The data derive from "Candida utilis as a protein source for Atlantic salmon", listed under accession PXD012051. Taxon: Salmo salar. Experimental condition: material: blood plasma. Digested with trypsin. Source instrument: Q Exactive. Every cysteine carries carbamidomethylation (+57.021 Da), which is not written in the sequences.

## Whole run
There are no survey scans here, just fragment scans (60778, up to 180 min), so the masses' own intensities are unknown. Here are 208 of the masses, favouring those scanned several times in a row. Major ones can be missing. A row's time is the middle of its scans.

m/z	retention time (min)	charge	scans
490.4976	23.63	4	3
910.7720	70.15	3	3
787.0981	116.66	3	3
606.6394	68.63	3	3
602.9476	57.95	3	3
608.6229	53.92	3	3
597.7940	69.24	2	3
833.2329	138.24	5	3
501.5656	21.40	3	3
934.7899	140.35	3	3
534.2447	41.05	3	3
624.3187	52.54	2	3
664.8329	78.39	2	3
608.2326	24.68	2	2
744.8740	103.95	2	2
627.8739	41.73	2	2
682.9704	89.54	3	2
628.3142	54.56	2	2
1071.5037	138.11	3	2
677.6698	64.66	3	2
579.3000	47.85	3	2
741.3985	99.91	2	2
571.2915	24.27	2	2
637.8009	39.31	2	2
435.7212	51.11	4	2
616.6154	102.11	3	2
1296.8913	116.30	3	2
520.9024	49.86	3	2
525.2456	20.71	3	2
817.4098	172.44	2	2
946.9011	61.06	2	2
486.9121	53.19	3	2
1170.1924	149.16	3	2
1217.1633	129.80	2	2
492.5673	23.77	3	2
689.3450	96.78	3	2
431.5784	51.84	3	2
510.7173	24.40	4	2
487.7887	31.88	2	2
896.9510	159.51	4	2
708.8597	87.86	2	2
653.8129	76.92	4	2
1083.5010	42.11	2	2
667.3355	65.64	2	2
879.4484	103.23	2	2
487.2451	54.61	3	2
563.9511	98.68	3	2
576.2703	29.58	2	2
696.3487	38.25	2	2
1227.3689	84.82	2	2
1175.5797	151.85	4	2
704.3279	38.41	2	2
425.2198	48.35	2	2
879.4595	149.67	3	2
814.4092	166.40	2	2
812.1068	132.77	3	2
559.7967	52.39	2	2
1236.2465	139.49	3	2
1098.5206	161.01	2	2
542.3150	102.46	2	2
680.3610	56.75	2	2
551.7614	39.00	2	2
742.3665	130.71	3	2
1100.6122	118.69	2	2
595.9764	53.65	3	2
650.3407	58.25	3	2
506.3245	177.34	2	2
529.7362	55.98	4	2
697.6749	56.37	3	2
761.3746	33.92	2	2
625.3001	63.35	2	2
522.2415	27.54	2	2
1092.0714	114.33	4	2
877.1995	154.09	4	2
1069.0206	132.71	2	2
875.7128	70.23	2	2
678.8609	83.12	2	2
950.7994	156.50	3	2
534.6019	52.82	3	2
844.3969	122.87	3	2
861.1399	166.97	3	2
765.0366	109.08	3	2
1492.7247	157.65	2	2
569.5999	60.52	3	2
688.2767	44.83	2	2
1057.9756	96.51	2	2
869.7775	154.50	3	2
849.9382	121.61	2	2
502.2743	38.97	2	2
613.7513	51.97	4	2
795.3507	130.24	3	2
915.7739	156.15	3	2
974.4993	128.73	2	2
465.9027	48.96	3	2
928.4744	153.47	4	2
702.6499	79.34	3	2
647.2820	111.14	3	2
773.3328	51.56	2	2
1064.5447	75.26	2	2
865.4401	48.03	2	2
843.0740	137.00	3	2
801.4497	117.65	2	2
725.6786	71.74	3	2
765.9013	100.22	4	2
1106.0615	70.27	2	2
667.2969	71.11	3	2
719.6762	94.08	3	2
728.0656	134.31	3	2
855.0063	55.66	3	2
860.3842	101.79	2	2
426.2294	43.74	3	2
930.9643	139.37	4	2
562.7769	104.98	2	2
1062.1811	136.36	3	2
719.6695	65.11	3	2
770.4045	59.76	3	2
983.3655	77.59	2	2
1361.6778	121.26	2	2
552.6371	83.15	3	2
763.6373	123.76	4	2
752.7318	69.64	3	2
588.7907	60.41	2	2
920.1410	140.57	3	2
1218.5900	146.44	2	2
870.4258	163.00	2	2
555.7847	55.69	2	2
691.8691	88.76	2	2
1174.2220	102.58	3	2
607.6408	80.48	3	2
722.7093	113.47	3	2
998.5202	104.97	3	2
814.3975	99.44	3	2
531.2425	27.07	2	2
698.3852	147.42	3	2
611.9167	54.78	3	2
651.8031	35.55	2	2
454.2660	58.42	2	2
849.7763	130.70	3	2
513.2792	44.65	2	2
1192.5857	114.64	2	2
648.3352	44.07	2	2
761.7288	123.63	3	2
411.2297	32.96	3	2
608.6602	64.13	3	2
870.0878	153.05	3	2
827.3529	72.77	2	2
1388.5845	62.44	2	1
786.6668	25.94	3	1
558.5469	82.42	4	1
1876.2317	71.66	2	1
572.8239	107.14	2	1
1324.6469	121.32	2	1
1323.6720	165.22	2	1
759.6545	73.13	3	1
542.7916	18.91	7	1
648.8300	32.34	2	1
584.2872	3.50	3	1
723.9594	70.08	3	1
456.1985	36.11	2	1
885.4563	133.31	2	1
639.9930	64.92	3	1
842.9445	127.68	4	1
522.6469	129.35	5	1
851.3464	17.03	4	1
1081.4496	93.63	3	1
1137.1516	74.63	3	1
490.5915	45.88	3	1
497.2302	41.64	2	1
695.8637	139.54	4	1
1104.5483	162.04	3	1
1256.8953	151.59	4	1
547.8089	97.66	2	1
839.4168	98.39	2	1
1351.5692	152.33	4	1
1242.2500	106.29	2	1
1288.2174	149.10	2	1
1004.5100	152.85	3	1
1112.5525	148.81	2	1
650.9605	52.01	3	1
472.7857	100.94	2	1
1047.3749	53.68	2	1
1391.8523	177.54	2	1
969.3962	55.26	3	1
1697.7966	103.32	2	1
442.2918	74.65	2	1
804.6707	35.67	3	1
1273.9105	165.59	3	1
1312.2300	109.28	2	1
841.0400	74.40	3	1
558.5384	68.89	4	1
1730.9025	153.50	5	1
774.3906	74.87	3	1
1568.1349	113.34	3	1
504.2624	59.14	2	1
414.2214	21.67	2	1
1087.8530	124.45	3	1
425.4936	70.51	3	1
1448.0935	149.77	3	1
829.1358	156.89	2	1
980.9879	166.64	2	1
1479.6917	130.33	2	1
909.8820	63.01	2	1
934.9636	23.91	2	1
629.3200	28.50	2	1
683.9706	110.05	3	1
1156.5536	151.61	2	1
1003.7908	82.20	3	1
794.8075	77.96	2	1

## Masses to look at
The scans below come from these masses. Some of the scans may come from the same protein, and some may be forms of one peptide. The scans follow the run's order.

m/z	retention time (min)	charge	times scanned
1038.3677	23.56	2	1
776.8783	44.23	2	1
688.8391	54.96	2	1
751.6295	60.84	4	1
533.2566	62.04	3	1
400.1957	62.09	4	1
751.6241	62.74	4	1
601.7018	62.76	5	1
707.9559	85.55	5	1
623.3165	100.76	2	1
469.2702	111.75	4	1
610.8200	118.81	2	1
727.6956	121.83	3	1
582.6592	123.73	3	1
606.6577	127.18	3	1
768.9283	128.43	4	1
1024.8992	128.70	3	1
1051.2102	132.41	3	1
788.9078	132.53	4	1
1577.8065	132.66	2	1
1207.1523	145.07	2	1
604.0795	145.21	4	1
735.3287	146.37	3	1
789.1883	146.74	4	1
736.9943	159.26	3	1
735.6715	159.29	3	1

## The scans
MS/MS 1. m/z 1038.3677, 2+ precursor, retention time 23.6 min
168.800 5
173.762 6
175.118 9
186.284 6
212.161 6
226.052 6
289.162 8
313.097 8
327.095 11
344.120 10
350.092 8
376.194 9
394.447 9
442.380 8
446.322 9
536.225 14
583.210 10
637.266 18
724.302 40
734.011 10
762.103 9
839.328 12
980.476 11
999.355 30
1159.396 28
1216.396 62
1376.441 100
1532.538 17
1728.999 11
Rank 1: EAGGNDGVCGCCDSTCSNR 99%
Protein: Zona pellucida sperm-binding protein 3 (LOC100380781, A0A1S3KPB9)
Peaks accounted for: y1 +R = 175.12; y2 +N = 289.16; y3 +S = 376.19; y4 +C = 536.23; y5 +T = 637.27; y6 +S = 724.30; y7 +D = 839.33; y8 +C = 999.36; y9 +C = 1159.40; y10 +G = 1216.40; y11 +C = 1376.44; y13 +GV = 1532.54; b7-18 = 583.21; int. GGND = 344.12

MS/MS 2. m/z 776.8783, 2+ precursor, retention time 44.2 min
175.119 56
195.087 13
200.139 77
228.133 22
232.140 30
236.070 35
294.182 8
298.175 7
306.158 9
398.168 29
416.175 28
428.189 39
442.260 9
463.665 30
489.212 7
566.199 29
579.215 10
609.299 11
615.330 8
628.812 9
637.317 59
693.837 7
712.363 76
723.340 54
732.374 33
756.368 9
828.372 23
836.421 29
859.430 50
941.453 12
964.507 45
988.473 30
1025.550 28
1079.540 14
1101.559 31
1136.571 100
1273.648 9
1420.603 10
Rank 1: MFHGDKINFTEGR via the M+1 peak 99%
Protein: Glucose-6-phosphate isomerase (LOC106587569, A0A1S3PV75)
Peaks accounted for: y1 +R = 175.12; y2 +G = 232.14; y5 +FTE = 609.30; y6 +N = 723.34; y7 +I = 836.42; y9 +DK = 1079.54; y10 +G = 1136.57; y11(2+) +H = 637.32; b3 +MFH = 416.18; b3-18 = 398.17; int. HG = 195.09; int. IN-28 = 200.14; int. IN = 228.13

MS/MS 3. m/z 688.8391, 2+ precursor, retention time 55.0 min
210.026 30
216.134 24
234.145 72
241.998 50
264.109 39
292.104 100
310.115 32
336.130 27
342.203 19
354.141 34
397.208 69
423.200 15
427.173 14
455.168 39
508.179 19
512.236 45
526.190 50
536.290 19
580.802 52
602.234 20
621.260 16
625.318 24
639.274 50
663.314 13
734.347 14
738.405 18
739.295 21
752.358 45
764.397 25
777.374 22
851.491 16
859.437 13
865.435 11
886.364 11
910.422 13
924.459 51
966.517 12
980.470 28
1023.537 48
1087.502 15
Rank 1: TDHGDILIDYSK 99%
Protein: Glucose-6-phosphate isomerase (LOC106587569, A0A1S3PV75)
Peaks accounted for: y2 +SK = 234.15; y3 +Y = 397.21; y4 +D = 512.24; y5 +I = 625.32; y6 +L = 738.41; y7 +I = 851.49; y8 +D = 966.52; y9 +G = 1023.54; y10(2+) +H = 580.80; b3 +TDH = 354.14; b5 +GD = 526.19; b6 +I = 639.27; b7 +L = 752.36; b8 +I = 865.44; b9 +D = 980.47; y2-18 = 216.13; b3-18 = 336.13; b5-18 = 508.18; b6-18 = 621.26; b7-18 = 734.35; int. DHG = 310.12; int. DIL = 342.20; int. HGDI = 423.20

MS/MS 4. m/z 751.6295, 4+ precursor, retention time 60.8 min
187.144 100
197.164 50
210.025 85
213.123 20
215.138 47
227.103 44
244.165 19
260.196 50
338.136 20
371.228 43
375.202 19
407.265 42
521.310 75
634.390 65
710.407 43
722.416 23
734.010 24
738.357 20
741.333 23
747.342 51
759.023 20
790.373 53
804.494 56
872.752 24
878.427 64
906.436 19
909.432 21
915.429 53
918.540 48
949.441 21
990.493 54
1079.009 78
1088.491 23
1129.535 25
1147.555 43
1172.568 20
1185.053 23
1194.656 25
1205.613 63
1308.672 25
Rank 1: KIEPELHGSNEVHSHDSSTNGLINFIK via the M+1 peak 45%; alternatively KIEPELHGSN(deam)EVHSHDSSTNGLINFIK 40%
Protein: Glucose-6-phosphate isomerase (LOC106587569, A0A1S3PV75)
Peaks accounted for (first sequence): y2 +IK = 260.20; y3 +F = 407.27; y4 +N = 521.31; y5 +I = 634.39; y7 +GL = 804.49; y8 +N = 918.54; y12 = 1308.67; b3 +KIE = 371.23; b6 +PEL = 710.41; b22(2+) = 1185.05; b22(3+) = 790.37; int. INF = 375.20

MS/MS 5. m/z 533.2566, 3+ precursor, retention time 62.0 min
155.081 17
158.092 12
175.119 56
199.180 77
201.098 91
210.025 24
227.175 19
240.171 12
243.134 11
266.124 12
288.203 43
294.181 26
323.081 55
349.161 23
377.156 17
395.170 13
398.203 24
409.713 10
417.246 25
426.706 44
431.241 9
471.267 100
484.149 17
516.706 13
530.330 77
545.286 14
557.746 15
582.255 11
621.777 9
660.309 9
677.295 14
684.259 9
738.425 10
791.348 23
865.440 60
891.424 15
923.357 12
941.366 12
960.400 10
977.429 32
Rank 1: LLEGAHWMDNHFK 99%
Protein: Glucose-6-phosphate isomerase (LOC106587569, A0A1S3PV75)
Peaks accounted for: y2 +FK = 294.18; y3 +H = 431.24; y4 +N = 545.29; y5 +D = 660.31; y6 +M = 791.35; y7 +W = 977.43; y8(2+) +H = 557.75; y10(2+) +GA = 621.78; b2 +LL = 227.18; y7-17 = 960.40; y11-18(2+) = 677.30; a2 = 199.18; int. GAH = 266.12; int. EGAH = 395.17

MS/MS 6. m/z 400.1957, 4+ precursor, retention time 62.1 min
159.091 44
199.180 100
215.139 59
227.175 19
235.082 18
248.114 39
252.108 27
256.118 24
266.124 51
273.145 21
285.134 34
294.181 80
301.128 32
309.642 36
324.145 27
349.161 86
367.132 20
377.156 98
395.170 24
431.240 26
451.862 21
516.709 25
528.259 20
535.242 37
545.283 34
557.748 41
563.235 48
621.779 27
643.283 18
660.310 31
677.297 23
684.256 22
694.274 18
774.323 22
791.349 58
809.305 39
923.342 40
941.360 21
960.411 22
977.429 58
The same neutral mass as scan 5, in a different charge state and at about the same time. Shared peaks include that scan's y2, y3, y4, y5, y6, y7, y8(2+) and y10(2+).
Rank 1: LLEGAHWMDNHFK 99%
Protein: Glucose-6-phosphate isomerase (LOC106587569, A0A1S3PV75)
Peaks accounted for: y2 +FK = 294.18; y3 +H = 431.24; y4 +N = 545.28; y4(2+) = 273.15; y5 +D = 660.31; y6 +M = 791.35; y7 +W = 977.43; y8(2+) +H = 557.75; y10(2+) +GA = 621.78; b2 +LL = 227.18; y4-17 = 528.26; y5-17 = 643.28; y6-17 = 774.32; y7-17 = 960.41; y11-18(2+) = 677.30; a2 = 199.18; int. NH = 252.11; int. GAH = 266.12; int. HF = 285.13; int. HW = 324.15; int. EGAH = 395.17; imm W = 159.09

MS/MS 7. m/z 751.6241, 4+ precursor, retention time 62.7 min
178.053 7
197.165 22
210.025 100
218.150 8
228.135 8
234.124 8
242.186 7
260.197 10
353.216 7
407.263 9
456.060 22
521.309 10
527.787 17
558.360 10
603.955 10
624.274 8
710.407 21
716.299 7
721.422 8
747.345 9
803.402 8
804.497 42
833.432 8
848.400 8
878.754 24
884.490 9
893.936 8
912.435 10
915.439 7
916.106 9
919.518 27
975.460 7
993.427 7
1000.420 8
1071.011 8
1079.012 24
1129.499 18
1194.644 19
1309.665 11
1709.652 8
Rank 1: KIEPELHGSNEVHSHDSSTN(deam)GLINFIK 90%
Protein: Glucose-6-phosphate isomerase (LOC106587569, A0A1S3PV75)
Peaks accounted for: y2 +IK = 260.20; y3 +F = 407.26; y4 +N = 521.31; y7 +GLI = 804.50; y8 +N(deam) = 919.52; y11 +SST = 1194.64; y12 +D = 1309.67; y20(2+) = 1079.01; b2 +KI = 242.19; b6 = 710.41; b16(3+) = 603.96; b25(3+) = 915.44; b3-18 = 353.22

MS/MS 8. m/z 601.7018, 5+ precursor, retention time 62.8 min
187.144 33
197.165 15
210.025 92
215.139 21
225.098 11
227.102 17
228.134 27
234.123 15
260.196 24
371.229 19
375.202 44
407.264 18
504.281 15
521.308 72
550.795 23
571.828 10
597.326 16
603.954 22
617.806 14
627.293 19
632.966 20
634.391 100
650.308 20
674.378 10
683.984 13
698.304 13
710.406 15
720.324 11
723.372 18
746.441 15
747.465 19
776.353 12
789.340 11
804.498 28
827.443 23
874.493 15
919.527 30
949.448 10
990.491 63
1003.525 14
Rank 1: KIEPELHGSNEVHSHDSSTN(deam)GLINFIK via the M+1 peak 85%; alternatively another sequence or form 15%
Protein: Glucose-6-phosphate isomerase (LOC106587569, A0A1S3PV75)
Peaks accounted for: y2 +IK = 260.20; y3 +F = 407.26; y4 +N = 521.31; y5 +I = 634.39; y7 +GL = 804.50; y8 +N(deam) = 919.53; b3 +KIE = 371.23; b5 +PE = 597.33; b6 +L = 710.41; b11(2+) = 617.81; b16(3+) = 603.95; b17(3+) +S = 632.97; y4-17 = 504.28; int. HS = 225.10; int. EP = 227.10; int. IN = 228.13; int. INF = 375.20

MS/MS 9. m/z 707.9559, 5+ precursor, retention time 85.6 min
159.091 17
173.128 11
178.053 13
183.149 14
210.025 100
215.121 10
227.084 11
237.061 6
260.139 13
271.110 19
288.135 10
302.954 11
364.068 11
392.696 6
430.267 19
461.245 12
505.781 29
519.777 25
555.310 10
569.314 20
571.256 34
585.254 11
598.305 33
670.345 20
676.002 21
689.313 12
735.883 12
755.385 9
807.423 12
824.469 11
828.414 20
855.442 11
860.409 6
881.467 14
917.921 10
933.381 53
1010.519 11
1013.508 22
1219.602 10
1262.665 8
Rank 1: RVNYHTGPIVWGEPGTN(deam)GQHAFYQLIHQGTR via the M+1 peak 80%; alternatively RVNYHTGPIVWGEPGTNGQ(deam)HAFYQLIHQGTR via the M+1 peak 5%; alternatively another sequence or form 15%
Protein: Glucose-6-phosphate isomerase (LOC106587569, A0A1S3PV75)
Peaks accounted for (first sequence): y4 = 461.25; y5 +H = 598.31; y7 +LI = 824.47; y10 +FYQ = 1262.67; y12(2+) +HA = 735.88; y18(2+) = 1013.51; y18(3+) = 676.00; b5 = 670.35; b7 +TG = 828.41; b9(2+) +PI = 519.78; b10(2+) +V = 569.31; b13(2+) +WGE = 755.39; imm W = 159.09

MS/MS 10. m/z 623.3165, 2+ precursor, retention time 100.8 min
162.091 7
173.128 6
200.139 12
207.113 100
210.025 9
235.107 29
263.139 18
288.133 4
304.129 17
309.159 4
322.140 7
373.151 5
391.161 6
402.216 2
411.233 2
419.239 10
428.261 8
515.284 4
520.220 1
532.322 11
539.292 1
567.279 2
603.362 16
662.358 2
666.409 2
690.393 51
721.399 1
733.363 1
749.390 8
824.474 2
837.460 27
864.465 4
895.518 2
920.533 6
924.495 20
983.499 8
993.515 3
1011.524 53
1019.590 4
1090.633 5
Rank 1: SFSSFSALRPF 99%
Protein: Plasma protease C1 inhibitor isoform X1 (LOC106609962, A0ABM3F5N5)
Peaks accounted for: y2 +PF = 263.14; y3 +R = 419.24; y4 +L = 532.32; y5 +A = 603.36; y6 +S = 690.39; y7 +F = 837.46; y8 +S = 924.50; y9 +S = 1011.52; b2 +SF = 235.11; b3 +S = 322.14; b9 = 983.50; y3-17 = 402.22; y9-18 = 993.52; b3-18 = 304.13; b4-18 = 391.16; a2 = 207.11; int. SALR = 428.26

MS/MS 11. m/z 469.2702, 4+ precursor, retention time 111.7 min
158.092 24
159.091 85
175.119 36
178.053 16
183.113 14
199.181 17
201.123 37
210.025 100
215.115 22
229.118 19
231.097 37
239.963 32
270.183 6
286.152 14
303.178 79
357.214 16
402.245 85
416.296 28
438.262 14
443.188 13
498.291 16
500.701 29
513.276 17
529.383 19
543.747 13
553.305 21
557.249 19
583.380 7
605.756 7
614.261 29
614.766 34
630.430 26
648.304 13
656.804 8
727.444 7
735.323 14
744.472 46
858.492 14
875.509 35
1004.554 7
Rank 1: IKLDIWTEMNTLLRK 99%
Protein: Plasma protease C1 inhibitor isoform X1 (LOC106609962, A0ABM3F5N5)
Peaks accounted for: y3 +LRK = 416.30; y4 +L = 529.38; y5 +T = 630.43; y6 +N = 744.47; y7 +M = 875.51; y7(2+) = 438.26; y8 +E = 1004.55; y9(2+) +T = 553.31; b5 = 583.38; y6-17 = 727.44; y7-17 = 858.49; int. KLD = 357.21; imm W = 159.09

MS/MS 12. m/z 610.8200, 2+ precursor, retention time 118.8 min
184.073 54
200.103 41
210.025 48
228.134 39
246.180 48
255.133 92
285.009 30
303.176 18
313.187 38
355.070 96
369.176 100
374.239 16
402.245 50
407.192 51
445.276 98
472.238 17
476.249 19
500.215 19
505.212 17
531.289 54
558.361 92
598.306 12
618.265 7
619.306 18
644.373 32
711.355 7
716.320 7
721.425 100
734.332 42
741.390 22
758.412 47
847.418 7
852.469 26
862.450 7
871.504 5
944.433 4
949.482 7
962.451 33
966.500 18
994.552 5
Rank 1: unassigned

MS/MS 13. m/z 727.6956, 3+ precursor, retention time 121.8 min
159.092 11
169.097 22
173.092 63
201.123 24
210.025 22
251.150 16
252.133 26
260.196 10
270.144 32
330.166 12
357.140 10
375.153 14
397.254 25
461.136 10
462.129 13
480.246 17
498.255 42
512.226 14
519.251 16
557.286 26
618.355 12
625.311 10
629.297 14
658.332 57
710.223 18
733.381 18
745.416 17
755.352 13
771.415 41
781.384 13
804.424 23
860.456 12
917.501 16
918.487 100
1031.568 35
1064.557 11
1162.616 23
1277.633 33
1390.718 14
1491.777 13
Rank 1: TASDFPATLDMIFITCHLK 99%
Protein: Zona pellucida sperm-binding protein 3 (LOC100380781, A0A1S3KPB9)
Peaks accounted for: y2 +LK = 260.20; y3 +H = 397.25; y4 +C = 557.29; y5 +T = 658.33; y6 +I = 771.42; y7 +F = 918.49; y8 +I = 1031.57; y9 +M = 1162.62; y10 +D = 1277.63; y11 +L = 1390.72; y12 +T = 1491.78; b2 +TA = 173.09; b4 +SD = 375.15; b4-18 = 357.14; int. PA = 169.10; int. HL = 251.15; int. PAT-18 = 252.13; int. PAT = 270.14; int. TLD = 330.17; int. PATLD = 498.26; int. ITCH = 512.23; int. PATLDM = 629.30

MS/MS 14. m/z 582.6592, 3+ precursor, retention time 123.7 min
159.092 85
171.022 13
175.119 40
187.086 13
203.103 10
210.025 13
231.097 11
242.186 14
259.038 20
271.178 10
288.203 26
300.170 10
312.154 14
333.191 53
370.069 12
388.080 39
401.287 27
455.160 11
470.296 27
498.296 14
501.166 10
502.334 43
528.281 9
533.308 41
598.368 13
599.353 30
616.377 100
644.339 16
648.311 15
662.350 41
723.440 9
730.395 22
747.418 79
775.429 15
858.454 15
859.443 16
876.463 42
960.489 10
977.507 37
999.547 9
Relative to scan 11, this peptide measures about 128.10 Da lighter. Shifted by that mass: that scan's y3 to 288.20 (y2 here), y4 to 401.29 (y3 here), y5 to 502.33 (y4 here), y6 to 616.38 (y5 here), y7 to 747.42 (y6 here).
Rank 1: IKLDIWTEMNTLLR 99%
Protein: Plasma protease C1 inhibitor isoform X1 (LOC106609962, A0ABM3F5N5)
Peaks accounted for: y1 +R = 175.12; y2 +L = 288.20; y3 +L = 401.29; y4 +T = 502.33; y5 +N = 616.38; y6 +M = 747.42; y7 +E = 876.46; y8 +T = 977.51; b2 +IK = 242.19; b4 +LD = 470.30; b8 = 999.55; y2-17 = 271.18; y5-18 = 598.37; y5-17 = 599.35; y6-17 = 730.40; y7-18 = 858.45; y8-17 = 960.49; int. TE-28 = 203.10; int. TE = 231.10; int. IW = 300.17; int. LDIW = 528.28; imm W = 159.09

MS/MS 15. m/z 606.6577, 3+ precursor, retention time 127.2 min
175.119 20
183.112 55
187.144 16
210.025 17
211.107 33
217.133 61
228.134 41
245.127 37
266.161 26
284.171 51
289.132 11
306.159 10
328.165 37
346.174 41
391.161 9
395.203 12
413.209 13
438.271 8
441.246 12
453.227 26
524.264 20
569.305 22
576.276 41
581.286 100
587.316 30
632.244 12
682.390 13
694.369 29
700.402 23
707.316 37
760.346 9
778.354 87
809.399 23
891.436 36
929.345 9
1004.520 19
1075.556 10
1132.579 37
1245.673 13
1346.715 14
Rank 1: LNPFTLGALIAMYEHK 99%
Protein: Glucose-6-phosphate isomerase (LOC106587569, A0A1S3PV75)
Peaks accounted for: y2 +HK = 284.17; y3 +E = 413.21; y4 +Y = 576.28; y5 +M = 707.32; y6 +A = 778.35; y7 +I = 891.44; y8 +L = 1004.52; y9 +A = 1075.56; y10 +G = 1132.58; y11 +L = 1245.67; y12 +T = 1346.72; b2 +LN = 228.13; y2-18 = 266.16; y3-18 = 395.20; y6-18 = 760.35; b2-17 = 211.11; int. PF-28 = 217.13; int. PF = 245.13; int. PFT-18 = 328.17; int. PFT = 346.17; int. PFTLGA = 587.32

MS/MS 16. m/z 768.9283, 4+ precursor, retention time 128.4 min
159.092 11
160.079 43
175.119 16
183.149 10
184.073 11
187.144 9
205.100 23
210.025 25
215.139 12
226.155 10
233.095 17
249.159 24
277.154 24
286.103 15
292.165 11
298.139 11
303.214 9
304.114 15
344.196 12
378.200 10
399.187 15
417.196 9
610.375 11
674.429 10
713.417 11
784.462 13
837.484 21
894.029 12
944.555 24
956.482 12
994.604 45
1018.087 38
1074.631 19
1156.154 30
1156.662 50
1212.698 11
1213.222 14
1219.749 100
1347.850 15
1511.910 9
Rank 1: MTTDSLIYIFTLYYKPKPLANTPLIR 99%
Protein: Zona pellucida sperm-binding protein 3 (LOC100380781, A0A1S3KPB9)
Peaks accounted for: y1 +R = 175.12; y6 = 713.42; y7 +A = 784.46; y9 +PL = 994.60; y11 +PK = 1219.75; y11(2+) = 610.38; y12 +K = 1347.85; y12(2+) = 674.43; y14(2+) +YY = 837.48; y15(2+) +L = 894.03; y16(2+) +T = 944.56; y17(2+) +F = 1018.09; y18(2+) +I = 1074.63; y19(2+) +Y = 1156.15; y20(2+) +I = 1212.70; b2 +MT = 233.10; a2 = 205.10; int. TL-28 = 187.14; int. TL = 215.14; int. KP = 226.16; int. IY-28 = 249.16; int. IY = 277.15; int. TDS-18 = 286.10; int. YK = 292.17; int. TDS = 304.11; int. TLY = 378.20; int. TDSL = 417.20; y19(2+) M+1 = 1156.66

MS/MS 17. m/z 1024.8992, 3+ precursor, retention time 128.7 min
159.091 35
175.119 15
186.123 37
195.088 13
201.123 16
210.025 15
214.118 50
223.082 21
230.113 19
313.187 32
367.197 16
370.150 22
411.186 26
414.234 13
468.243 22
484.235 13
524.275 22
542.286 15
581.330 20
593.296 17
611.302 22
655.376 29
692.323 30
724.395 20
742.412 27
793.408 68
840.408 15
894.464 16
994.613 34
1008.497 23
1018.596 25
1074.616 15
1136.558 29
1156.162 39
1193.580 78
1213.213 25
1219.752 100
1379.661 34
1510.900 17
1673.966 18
The same neutral mass as scan 16, at another charge and at about the same time. The peaks in common include that scan's y1, y9, y11, y18(2+) and y19(2+).
Rank 1: MTTDSLIYIFTLYYKPKPLANTPLIR 90%
Protein: Zona pellucida sperm-binding protein 3 (LOC100380781, A0A1S3KPB9)
Peaks accounted for: y1 +R = 175.12; y9 = 994.61; y11 +PK = 1219.75; y13 +YK = 1510.90; y14 +Y = 1673.97; y18(2+) = 1074.62; y19(2+) +Y = 1156.16

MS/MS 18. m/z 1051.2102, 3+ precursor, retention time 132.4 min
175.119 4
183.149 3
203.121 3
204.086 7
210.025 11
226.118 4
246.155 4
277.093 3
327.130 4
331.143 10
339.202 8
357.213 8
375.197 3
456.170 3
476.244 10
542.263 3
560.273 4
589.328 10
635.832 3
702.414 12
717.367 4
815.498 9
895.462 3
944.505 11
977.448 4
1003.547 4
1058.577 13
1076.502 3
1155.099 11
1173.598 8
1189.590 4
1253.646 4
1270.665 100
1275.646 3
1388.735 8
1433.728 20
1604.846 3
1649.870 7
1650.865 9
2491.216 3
Rank 1: KIGLSELFDSANLCGLYPDNELLLTEAR 90%
Protein: Plasma protease C1 inhibitor isoform X1 (LOC106609962, A0ABM3F5N5)
Peaks accounted for: y1 +R = 175.12; y2 +A = 246.16; y3 +E = 375.20; y4 +T = 476.24; y5 +L = 589.33; y6 +L = 702.41; y7 +L = 815.50; y9 +NE = 1058.58; y10 +D = 1173.60; y11 +P = 1270.67; y11(2+) = 635.83; y12 +Y = 1433.73; y12(2+) = 717.37; b9 = 1003.55; b12 +SAN = 1275.65; b13 +L = 1388.74; y11-17 = 1253.65; int. PDN = 327.13; int. LCG = 331.14; int. PDNE = 456.17

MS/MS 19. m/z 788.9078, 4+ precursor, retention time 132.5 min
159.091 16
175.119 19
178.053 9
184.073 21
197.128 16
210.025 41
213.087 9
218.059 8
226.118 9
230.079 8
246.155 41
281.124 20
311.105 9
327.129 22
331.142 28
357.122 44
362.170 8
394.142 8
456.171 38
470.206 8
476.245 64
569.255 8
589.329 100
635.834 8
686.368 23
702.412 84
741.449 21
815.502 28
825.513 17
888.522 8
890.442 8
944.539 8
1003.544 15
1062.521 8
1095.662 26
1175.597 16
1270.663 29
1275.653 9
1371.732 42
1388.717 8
Rank 1: KIGLSELFDSANLCGLYPDNELLLTEAR via the M+1 peak 90%
Protein: Plasma protease C1 inhibitor isoform X1 (LOC106609962, A0ABM3F5N5)
Peaks accounted for: y1 +R = 175.12; y2 +A = 246.16; y4 +TE = 476.25; y5 +L = 589.33; y6 +L = 702.41; y7 +L = 815.50; y8 +E = 944.54; y11 +PDN = 1270.66; y11(2+) = 635.83; b7 = 741.45; b8 +F = 888.52; b9 +D = 1003.54; b12 +SAN = 1275.65; int. PD = 213.09; int. CG = 218.06; int. DN = 230.08; int. PDN = 327.13; int. LCG = 331.14; int. PDNE = 456.17; int. PDNEL = 569.26

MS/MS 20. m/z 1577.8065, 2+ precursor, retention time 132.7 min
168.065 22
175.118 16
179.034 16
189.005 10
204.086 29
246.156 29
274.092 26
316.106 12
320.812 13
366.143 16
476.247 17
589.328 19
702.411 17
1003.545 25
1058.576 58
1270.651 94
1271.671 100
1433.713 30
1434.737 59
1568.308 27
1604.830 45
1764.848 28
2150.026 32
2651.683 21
Rank 1: KIGLSELFDSANLCGLYPDNELLLTEAR via the M+3 peak 70%; alternatively KIGLSELFDSAN(deam)LCGLYPDNELLLTEAR via the M+2 peak 20%
Protein: Plasma protease C1 inhibitor isoform X1 (LOC106609962, A0ABM3F5N5)
Peaks accounted for (first sequence): y1 +R = 175.12; y2 +A = 246.16; y4 +TE = 476.25; y5 +L = 589.33; y6 +L = 702.41; y9 +NEL = 1058.58; y11 +PD = 1270.65; y12 +Y = 1433.71; b9 = 1003.55

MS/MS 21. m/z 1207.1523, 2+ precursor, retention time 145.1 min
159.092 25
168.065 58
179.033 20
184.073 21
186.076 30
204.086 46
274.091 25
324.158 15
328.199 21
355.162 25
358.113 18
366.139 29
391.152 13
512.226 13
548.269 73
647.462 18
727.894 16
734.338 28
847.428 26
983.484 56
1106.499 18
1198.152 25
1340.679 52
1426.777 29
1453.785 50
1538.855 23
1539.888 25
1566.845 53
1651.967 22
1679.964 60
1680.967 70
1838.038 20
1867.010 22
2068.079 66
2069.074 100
Rank 1: SFSSFSALRPFLIILWSDQAK 90%
Protein: Plasma protease C1 inhibitor isoform X1 (LOC106609962, A0ABM3F5N5)
Peaks accounted for: y5 = 548.27; y6 +W = 734.34; y7 +L = 847.43; b9 = 983.48; b12 +PFL = 1340.68; b13 +I = 1453.79; b14 +I = 1566.85; b15 +L = 1679.96; b18 +WSD = 2068.08; y3-18 = 328.20; b4-18 = 391.15; a14 = 1538.86; prec-18(2+) = 1198.15; imm W = 159.09; b15 M+1 = 1680.97; b18 M+1 = 2069.07

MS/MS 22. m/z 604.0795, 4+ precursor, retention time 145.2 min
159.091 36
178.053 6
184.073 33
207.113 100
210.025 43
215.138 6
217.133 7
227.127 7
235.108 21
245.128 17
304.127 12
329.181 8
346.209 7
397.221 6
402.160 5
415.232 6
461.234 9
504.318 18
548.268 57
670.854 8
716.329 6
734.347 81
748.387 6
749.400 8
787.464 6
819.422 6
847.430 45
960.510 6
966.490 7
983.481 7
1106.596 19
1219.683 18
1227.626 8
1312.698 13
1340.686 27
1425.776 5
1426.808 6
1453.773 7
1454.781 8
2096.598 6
The same neutral mass as scan 21, at another charge and at about the same time. The peaks in common include scan 21's b12, b13, y5, y6 and y7.
Rank 1: SFSSFSALRPFLIILWSDQAK 99%
Protein: Plasma protease C1 inhibitor isoform X1 (LOC106609962, A0ABM3F5N5)
Peaks accounted for: y3 +QAK = 346.21; y4 +D = 461.23; y5 +S = 548.27; y6 +W = 734.35; y7 +L = 847.43; y8 +I = 960.51; b2 +SF = 235.11; b11 = 1227.63; b12 +L = 1340.69; b12(2+) = 670.85; b13 +I = 1453.77; y3-17 = 329.18; y6-18 = 716.33; b3-18 = 304.13; a2 = 207.11; a12 = 1312.70; int. PF-28 = 217.13; int. PF = 245.13; int. SDQA = 402.16; imm W = 159.09; b13 M+1 = 1454.78

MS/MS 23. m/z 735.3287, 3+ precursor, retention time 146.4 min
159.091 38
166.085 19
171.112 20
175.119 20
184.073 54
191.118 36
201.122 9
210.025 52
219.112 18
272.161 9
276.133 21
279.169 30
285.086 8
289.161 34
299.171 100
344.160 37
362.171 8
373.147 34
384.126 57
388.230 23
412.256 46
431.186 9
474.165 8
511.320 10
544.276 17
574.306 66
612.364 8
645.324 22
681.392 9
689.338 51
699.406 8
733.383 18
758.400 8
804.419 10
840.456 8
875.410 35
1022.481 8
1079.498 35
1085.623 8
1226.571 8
Rank 1: AFGIDPDNM(ox)FGFWDWVGGR via the M+1 peak 95%
Protein: Glucose-6-phosphate isomerase (LOC106587569, A0A1S3PV75)
Peaks accounted for: y1 +R = 175.12; y3 +GG = 289.16; y4 +V = 388.23; y5 +W = 574.31; y6 +D = 689.34; y7 +W = 875.41; y8 +F = 1022.48; y9 +G = 1079.50; y10 +F = 1226.57; b2 +AF = 219.11; b3 +G = 276.13; a2 = 191.12; int. PDNM(ox) = 474.17; imm W = 159.09

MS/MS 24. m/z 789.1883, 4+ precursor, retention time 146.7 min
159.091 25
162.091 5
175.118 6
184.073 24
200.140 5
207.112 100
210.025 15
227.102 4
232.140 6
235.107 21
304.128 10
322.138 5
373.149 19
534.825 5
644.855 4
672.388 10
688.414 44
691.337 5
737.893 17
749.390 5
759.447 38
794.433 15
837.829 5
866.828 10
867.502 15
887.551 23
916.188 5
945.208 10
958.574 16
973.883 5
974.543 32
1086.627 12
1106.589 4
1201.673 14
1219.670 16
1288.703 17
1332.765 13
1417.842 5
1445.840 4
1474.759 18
Compared with scan 22, this peptide measures about 740.44 Da heavier. The peaks in common include scan 22's b2. Moved by the same mass: that scan's y3 to 1086.63 (y10 here), y4 to 1201.67 (y11 here), y5 to 1288.70 (y12 here), y6 to 1474.76 (y13 here).
Rank 1: SFSSFSALRPFLIILWSDQAKAPLFVGR 99%
Protein: Plasma protease C1 inhibitor isoform X1 (LOC106609962, A0ABM3F5N5)
Peaks accounted for: y1 +R = 175.12; y2 +G = 232.14; y6 = 688.41; y7 +A = 759.45; y8 +K = 887.55; y9 +A = 958.57; y10 +Q = 1086.63; y11 +D = 1201.67; y12 +S = 1288.70; y12(2+) = 644.86; y13 +W = 1474.76; y13(2+) = 737.89; y14(2+) +L = 794.43; y22(3+) = 837.83; y23(3+) +S = 866.83; y26(3+) +SSF = 973.88; b2 +SF = 235.11; b3 +S = 322.14; b3-18 = 304.13; a2 = 207.11; int. AK = 200.14; imm W = 159.09

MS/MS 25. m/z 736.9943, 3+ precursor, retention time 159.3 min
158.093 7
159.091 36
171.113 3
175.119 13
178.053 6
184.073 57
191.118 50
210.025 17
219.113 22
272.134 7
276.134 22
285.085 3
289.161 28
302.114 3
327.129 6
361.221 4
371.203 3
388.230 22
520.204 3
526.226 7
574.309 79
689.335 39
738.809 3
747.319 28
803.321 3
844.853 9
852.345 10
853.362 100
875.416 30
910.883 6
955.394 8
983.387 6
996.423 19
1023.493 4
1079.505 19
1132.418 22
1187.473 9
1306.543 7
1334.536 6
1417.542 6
Rank 1: AFGIDPDNMFGFWDWVGGR and a sodium ion in place of a proton (+21.982 Da), position not fixed by the fragments 90%
Protein: Glucose-6-phosphate isomerase (LOC106587569, A0A1S3PV75)
Peaks accounted for: y1 +R = 175.12; y3 +GG = 289.16; y4 +V = 388.23; y5 +W = 574.31; y6 +D = 689.34; y7 +W = 875.42; y9 +GF = 1079.51; y14(2+) = 853.36; y15(2+) +D = 910.88; b2 +AF = 219.11; b3 +G = 276.13; b8 = 852.35; b9 +M = 983.39; b11 +FG = 1187.47; b12 +F = 1334.54; y1-17 = 158.09; y3-17 = 272.13; y14-17(2+) = 844.85; b4-18 = 371.20; a2 = 191.12; a9 = 955.39; int. GI = 171.11; int. WD = 302.11; imm W = 159.09

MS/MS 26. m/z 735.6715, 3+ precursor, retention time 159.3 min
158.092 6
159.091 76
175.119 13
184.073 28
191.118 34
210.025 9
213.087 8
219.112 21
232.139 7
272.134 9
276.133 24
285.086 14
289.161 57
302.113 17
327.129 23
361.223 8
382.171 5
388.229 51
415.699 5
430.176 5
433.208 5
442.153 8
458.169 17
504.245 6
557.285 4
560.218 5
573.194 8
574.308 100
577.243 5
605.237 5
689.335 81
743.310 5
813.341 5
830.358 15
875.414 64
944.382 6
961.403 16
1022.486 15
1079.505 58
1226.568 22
Rank 1: AFGIDPDNM(ox)FGFWDWVGGR via the M+2 peak 90%
Protein: Glucose-6-phosphate isomerase (LOC106587569, A0A1S3PV75)
Peaks accounted for: y1 +R = 175.12; y2 +G = 232.14; y3 +G = 289.16; y4 +V = 388.23; y5 +W = 574.31; y6 +D = 689.34; y7 +W = 875.41; y8 +F = 1022.49; y9 +G = 1079.51; y10 +F = 1226.57; b2 +AF = 219.11; b3 +G = 276.13; b5 +ID = 504.25; b8 +PDN = 830.36; y1-17 = 158.09; y3-17 = 272.13; y5-17 = 557.29; b8-17 = 813.34; a2 = 191.12; int. DP = 213.09; int. WD = 302.11; int. PDN = 327.13; int. FGID = 433.21; int. DPDN = 442.15; imm W = 159.09

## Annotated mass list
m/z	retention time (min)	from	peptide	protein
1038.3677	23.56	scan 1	EAGGNDGVCGCCDSTCSNR	Zona pellucida sperm-binding protein 3 (A0A1S3KPB9)
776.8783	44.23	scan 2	MFHGDKINFTEGR via the M+1 peak	Glucose-6-phosphate isomerase (A0A1S3PV75)
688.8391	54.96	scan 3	TDHGDILIDYSK	Glucose-6-phosphate isomerase (A0A1S3PV75)
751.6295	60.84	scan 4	KIEPELHGSNEVHSHDSSTNGLINFIK via the M+1 peak (uncertain)	Glucose-6-phosphate isomerase (A0A1S3PV75)
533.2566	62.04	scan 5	LLEGAHWMDNHFK	Glucose-6-phosphate isomerase (A0A1S3PV75)
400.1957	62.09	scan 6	LLEGAHWMDNHFK	Glucose-6-phosphate isomerase (A0A1S3PV75)
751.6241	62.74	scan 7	KIEPELHGSNEVHSHDSSTN(deam)GLINFIK	Glucose-6-phosphate isomerase (A0A1S3PV75)
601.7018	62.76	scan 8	KIEPELHGSNEVHSHDSSTN(deam)GLINFIK via the M+1 peak	Glucose-6-phosphate isomerase (A0A1S3PV75)
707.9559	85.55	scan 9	RVNYHTGPIVWGEPGTN(deam)GQHAFYQLIHQGTR via the M+1 peak (uncertain)	Glucose-6-phosphate isomerase (A0A1S3PV75)
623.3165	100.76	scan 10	SFSSFSALRPF	Plasma protease C1 inhibitor isoform X1 (A0ABM3F5N5)
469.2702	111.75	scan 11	IKLDIWTEMNTLLRK	Plasma protease C1 inhibitor isoform X1 (A0ABM3F5N5)
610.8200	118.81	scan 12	unassigned	-
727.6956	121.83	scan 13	TASDFPATLDMIFITCHLK	Zona pellucida sperm-binding protein 3 (A0A1S3KPB9)
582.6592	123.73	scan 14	IKLDIWTEMNTLLR	Plasma protease C1 inhibitor isoform X1 (A0ABM3F5N5)
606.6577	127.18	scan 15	LNPFTLGALIAMYEHK	Glucose-6-phosphate isomerase (A0A1S3PV75)
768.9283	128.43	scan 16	MTTDSLIYIFTLYYKPKPLANTPLIR	Zona pellucida sperm-binding protein 3 (A0A1S3KPB9)
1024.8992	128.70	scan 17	MTTDSLIYIFTLYYKPKPLANTPLIR	Zona pellucida sperm-binding protein 3 (A0A1S3KPB9)
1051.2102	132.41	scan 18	KIGLSELFDSANLCGLYPDNELLLTEAR	Plasma protease C1 inhibitor isoform X1 (A0ABM3F5N5)
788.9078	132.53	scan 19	KIGLSELFDSANLCGLYPDNELLLTEAR via the M+1 peak	Plasma protease C1 inhibitor isoform X1 (A0ABM3F5N5)
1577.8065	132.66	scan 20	KIGLSELFDSANLCGLYPDNELLLTEAR via the M+3 peak (uncertain)	Plasma protease C1 inhibitor isoform X1 (A0ABM3F5N5)
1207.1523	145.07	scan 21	SFSSFSALRPFLIILWSDQAK	Plasma protease C1 inhibitor isoform X1 (A0ABM3F5N5)
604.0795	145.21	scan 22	SFSSFSALRPFLIILWSDQAK	Plasma protease C1 inhibitor isoform X1 (A0ABM3F5N5)
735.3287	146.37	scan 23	AFGIDPDNM(ox)FGFWDWVGGR via the M+1 peak	Glucose-6-phosphate isomerase (A0A1S3PV75)
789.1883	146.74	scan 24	SFSSFSALRPFLIILWSDQAKAPLFVGR	Plasma protease C1 inhibitor isoform X1 (A0ABM3F5N5)
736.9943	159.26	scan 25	AFGIDPDNMFGFWDWVGGR plus a sodium ion in place of a proton (+21.982 Da), site not determined	Glucose-6-phosphate isomerase (A0A1S3PV75)
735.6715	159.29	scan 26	AFGIDPDNM(ox)FGFWDWVGGR via the M+2 peak	Glucose-6-phosphate isomerase (A0A1S3PV75)

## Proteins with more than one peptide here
- Scans 1, 13, 16 and 17: 3 peptides of Zona pellucida sperm-binding protein 3 (LOC100380781, A0A1S3KPB9). These scans cover residues 162-187, 347-365 and 388-406 of its 437 residues.
- Scans 2, 3, 4, 5, 6, 7, 8, 9, 15, 23, 25 and 26: 7 peptides of Glucose-6-phosphate isomerase (LOC106587569, A0A1S3PV75). These scans cover residues 45-56, 83-95, 254-272, 295-307, 369-399, 481-496 and 523-549 of its 553 residues.
- Scans 10, 11, 14, 18, 19, 20, 21, 22 and 24: 6 peptides of Plasma protease C1 inhibitor isoform X1 (LOC106609962, A0ABM3F5N5). These scans cover residues 515-556 and 581-608 of its 612 residues.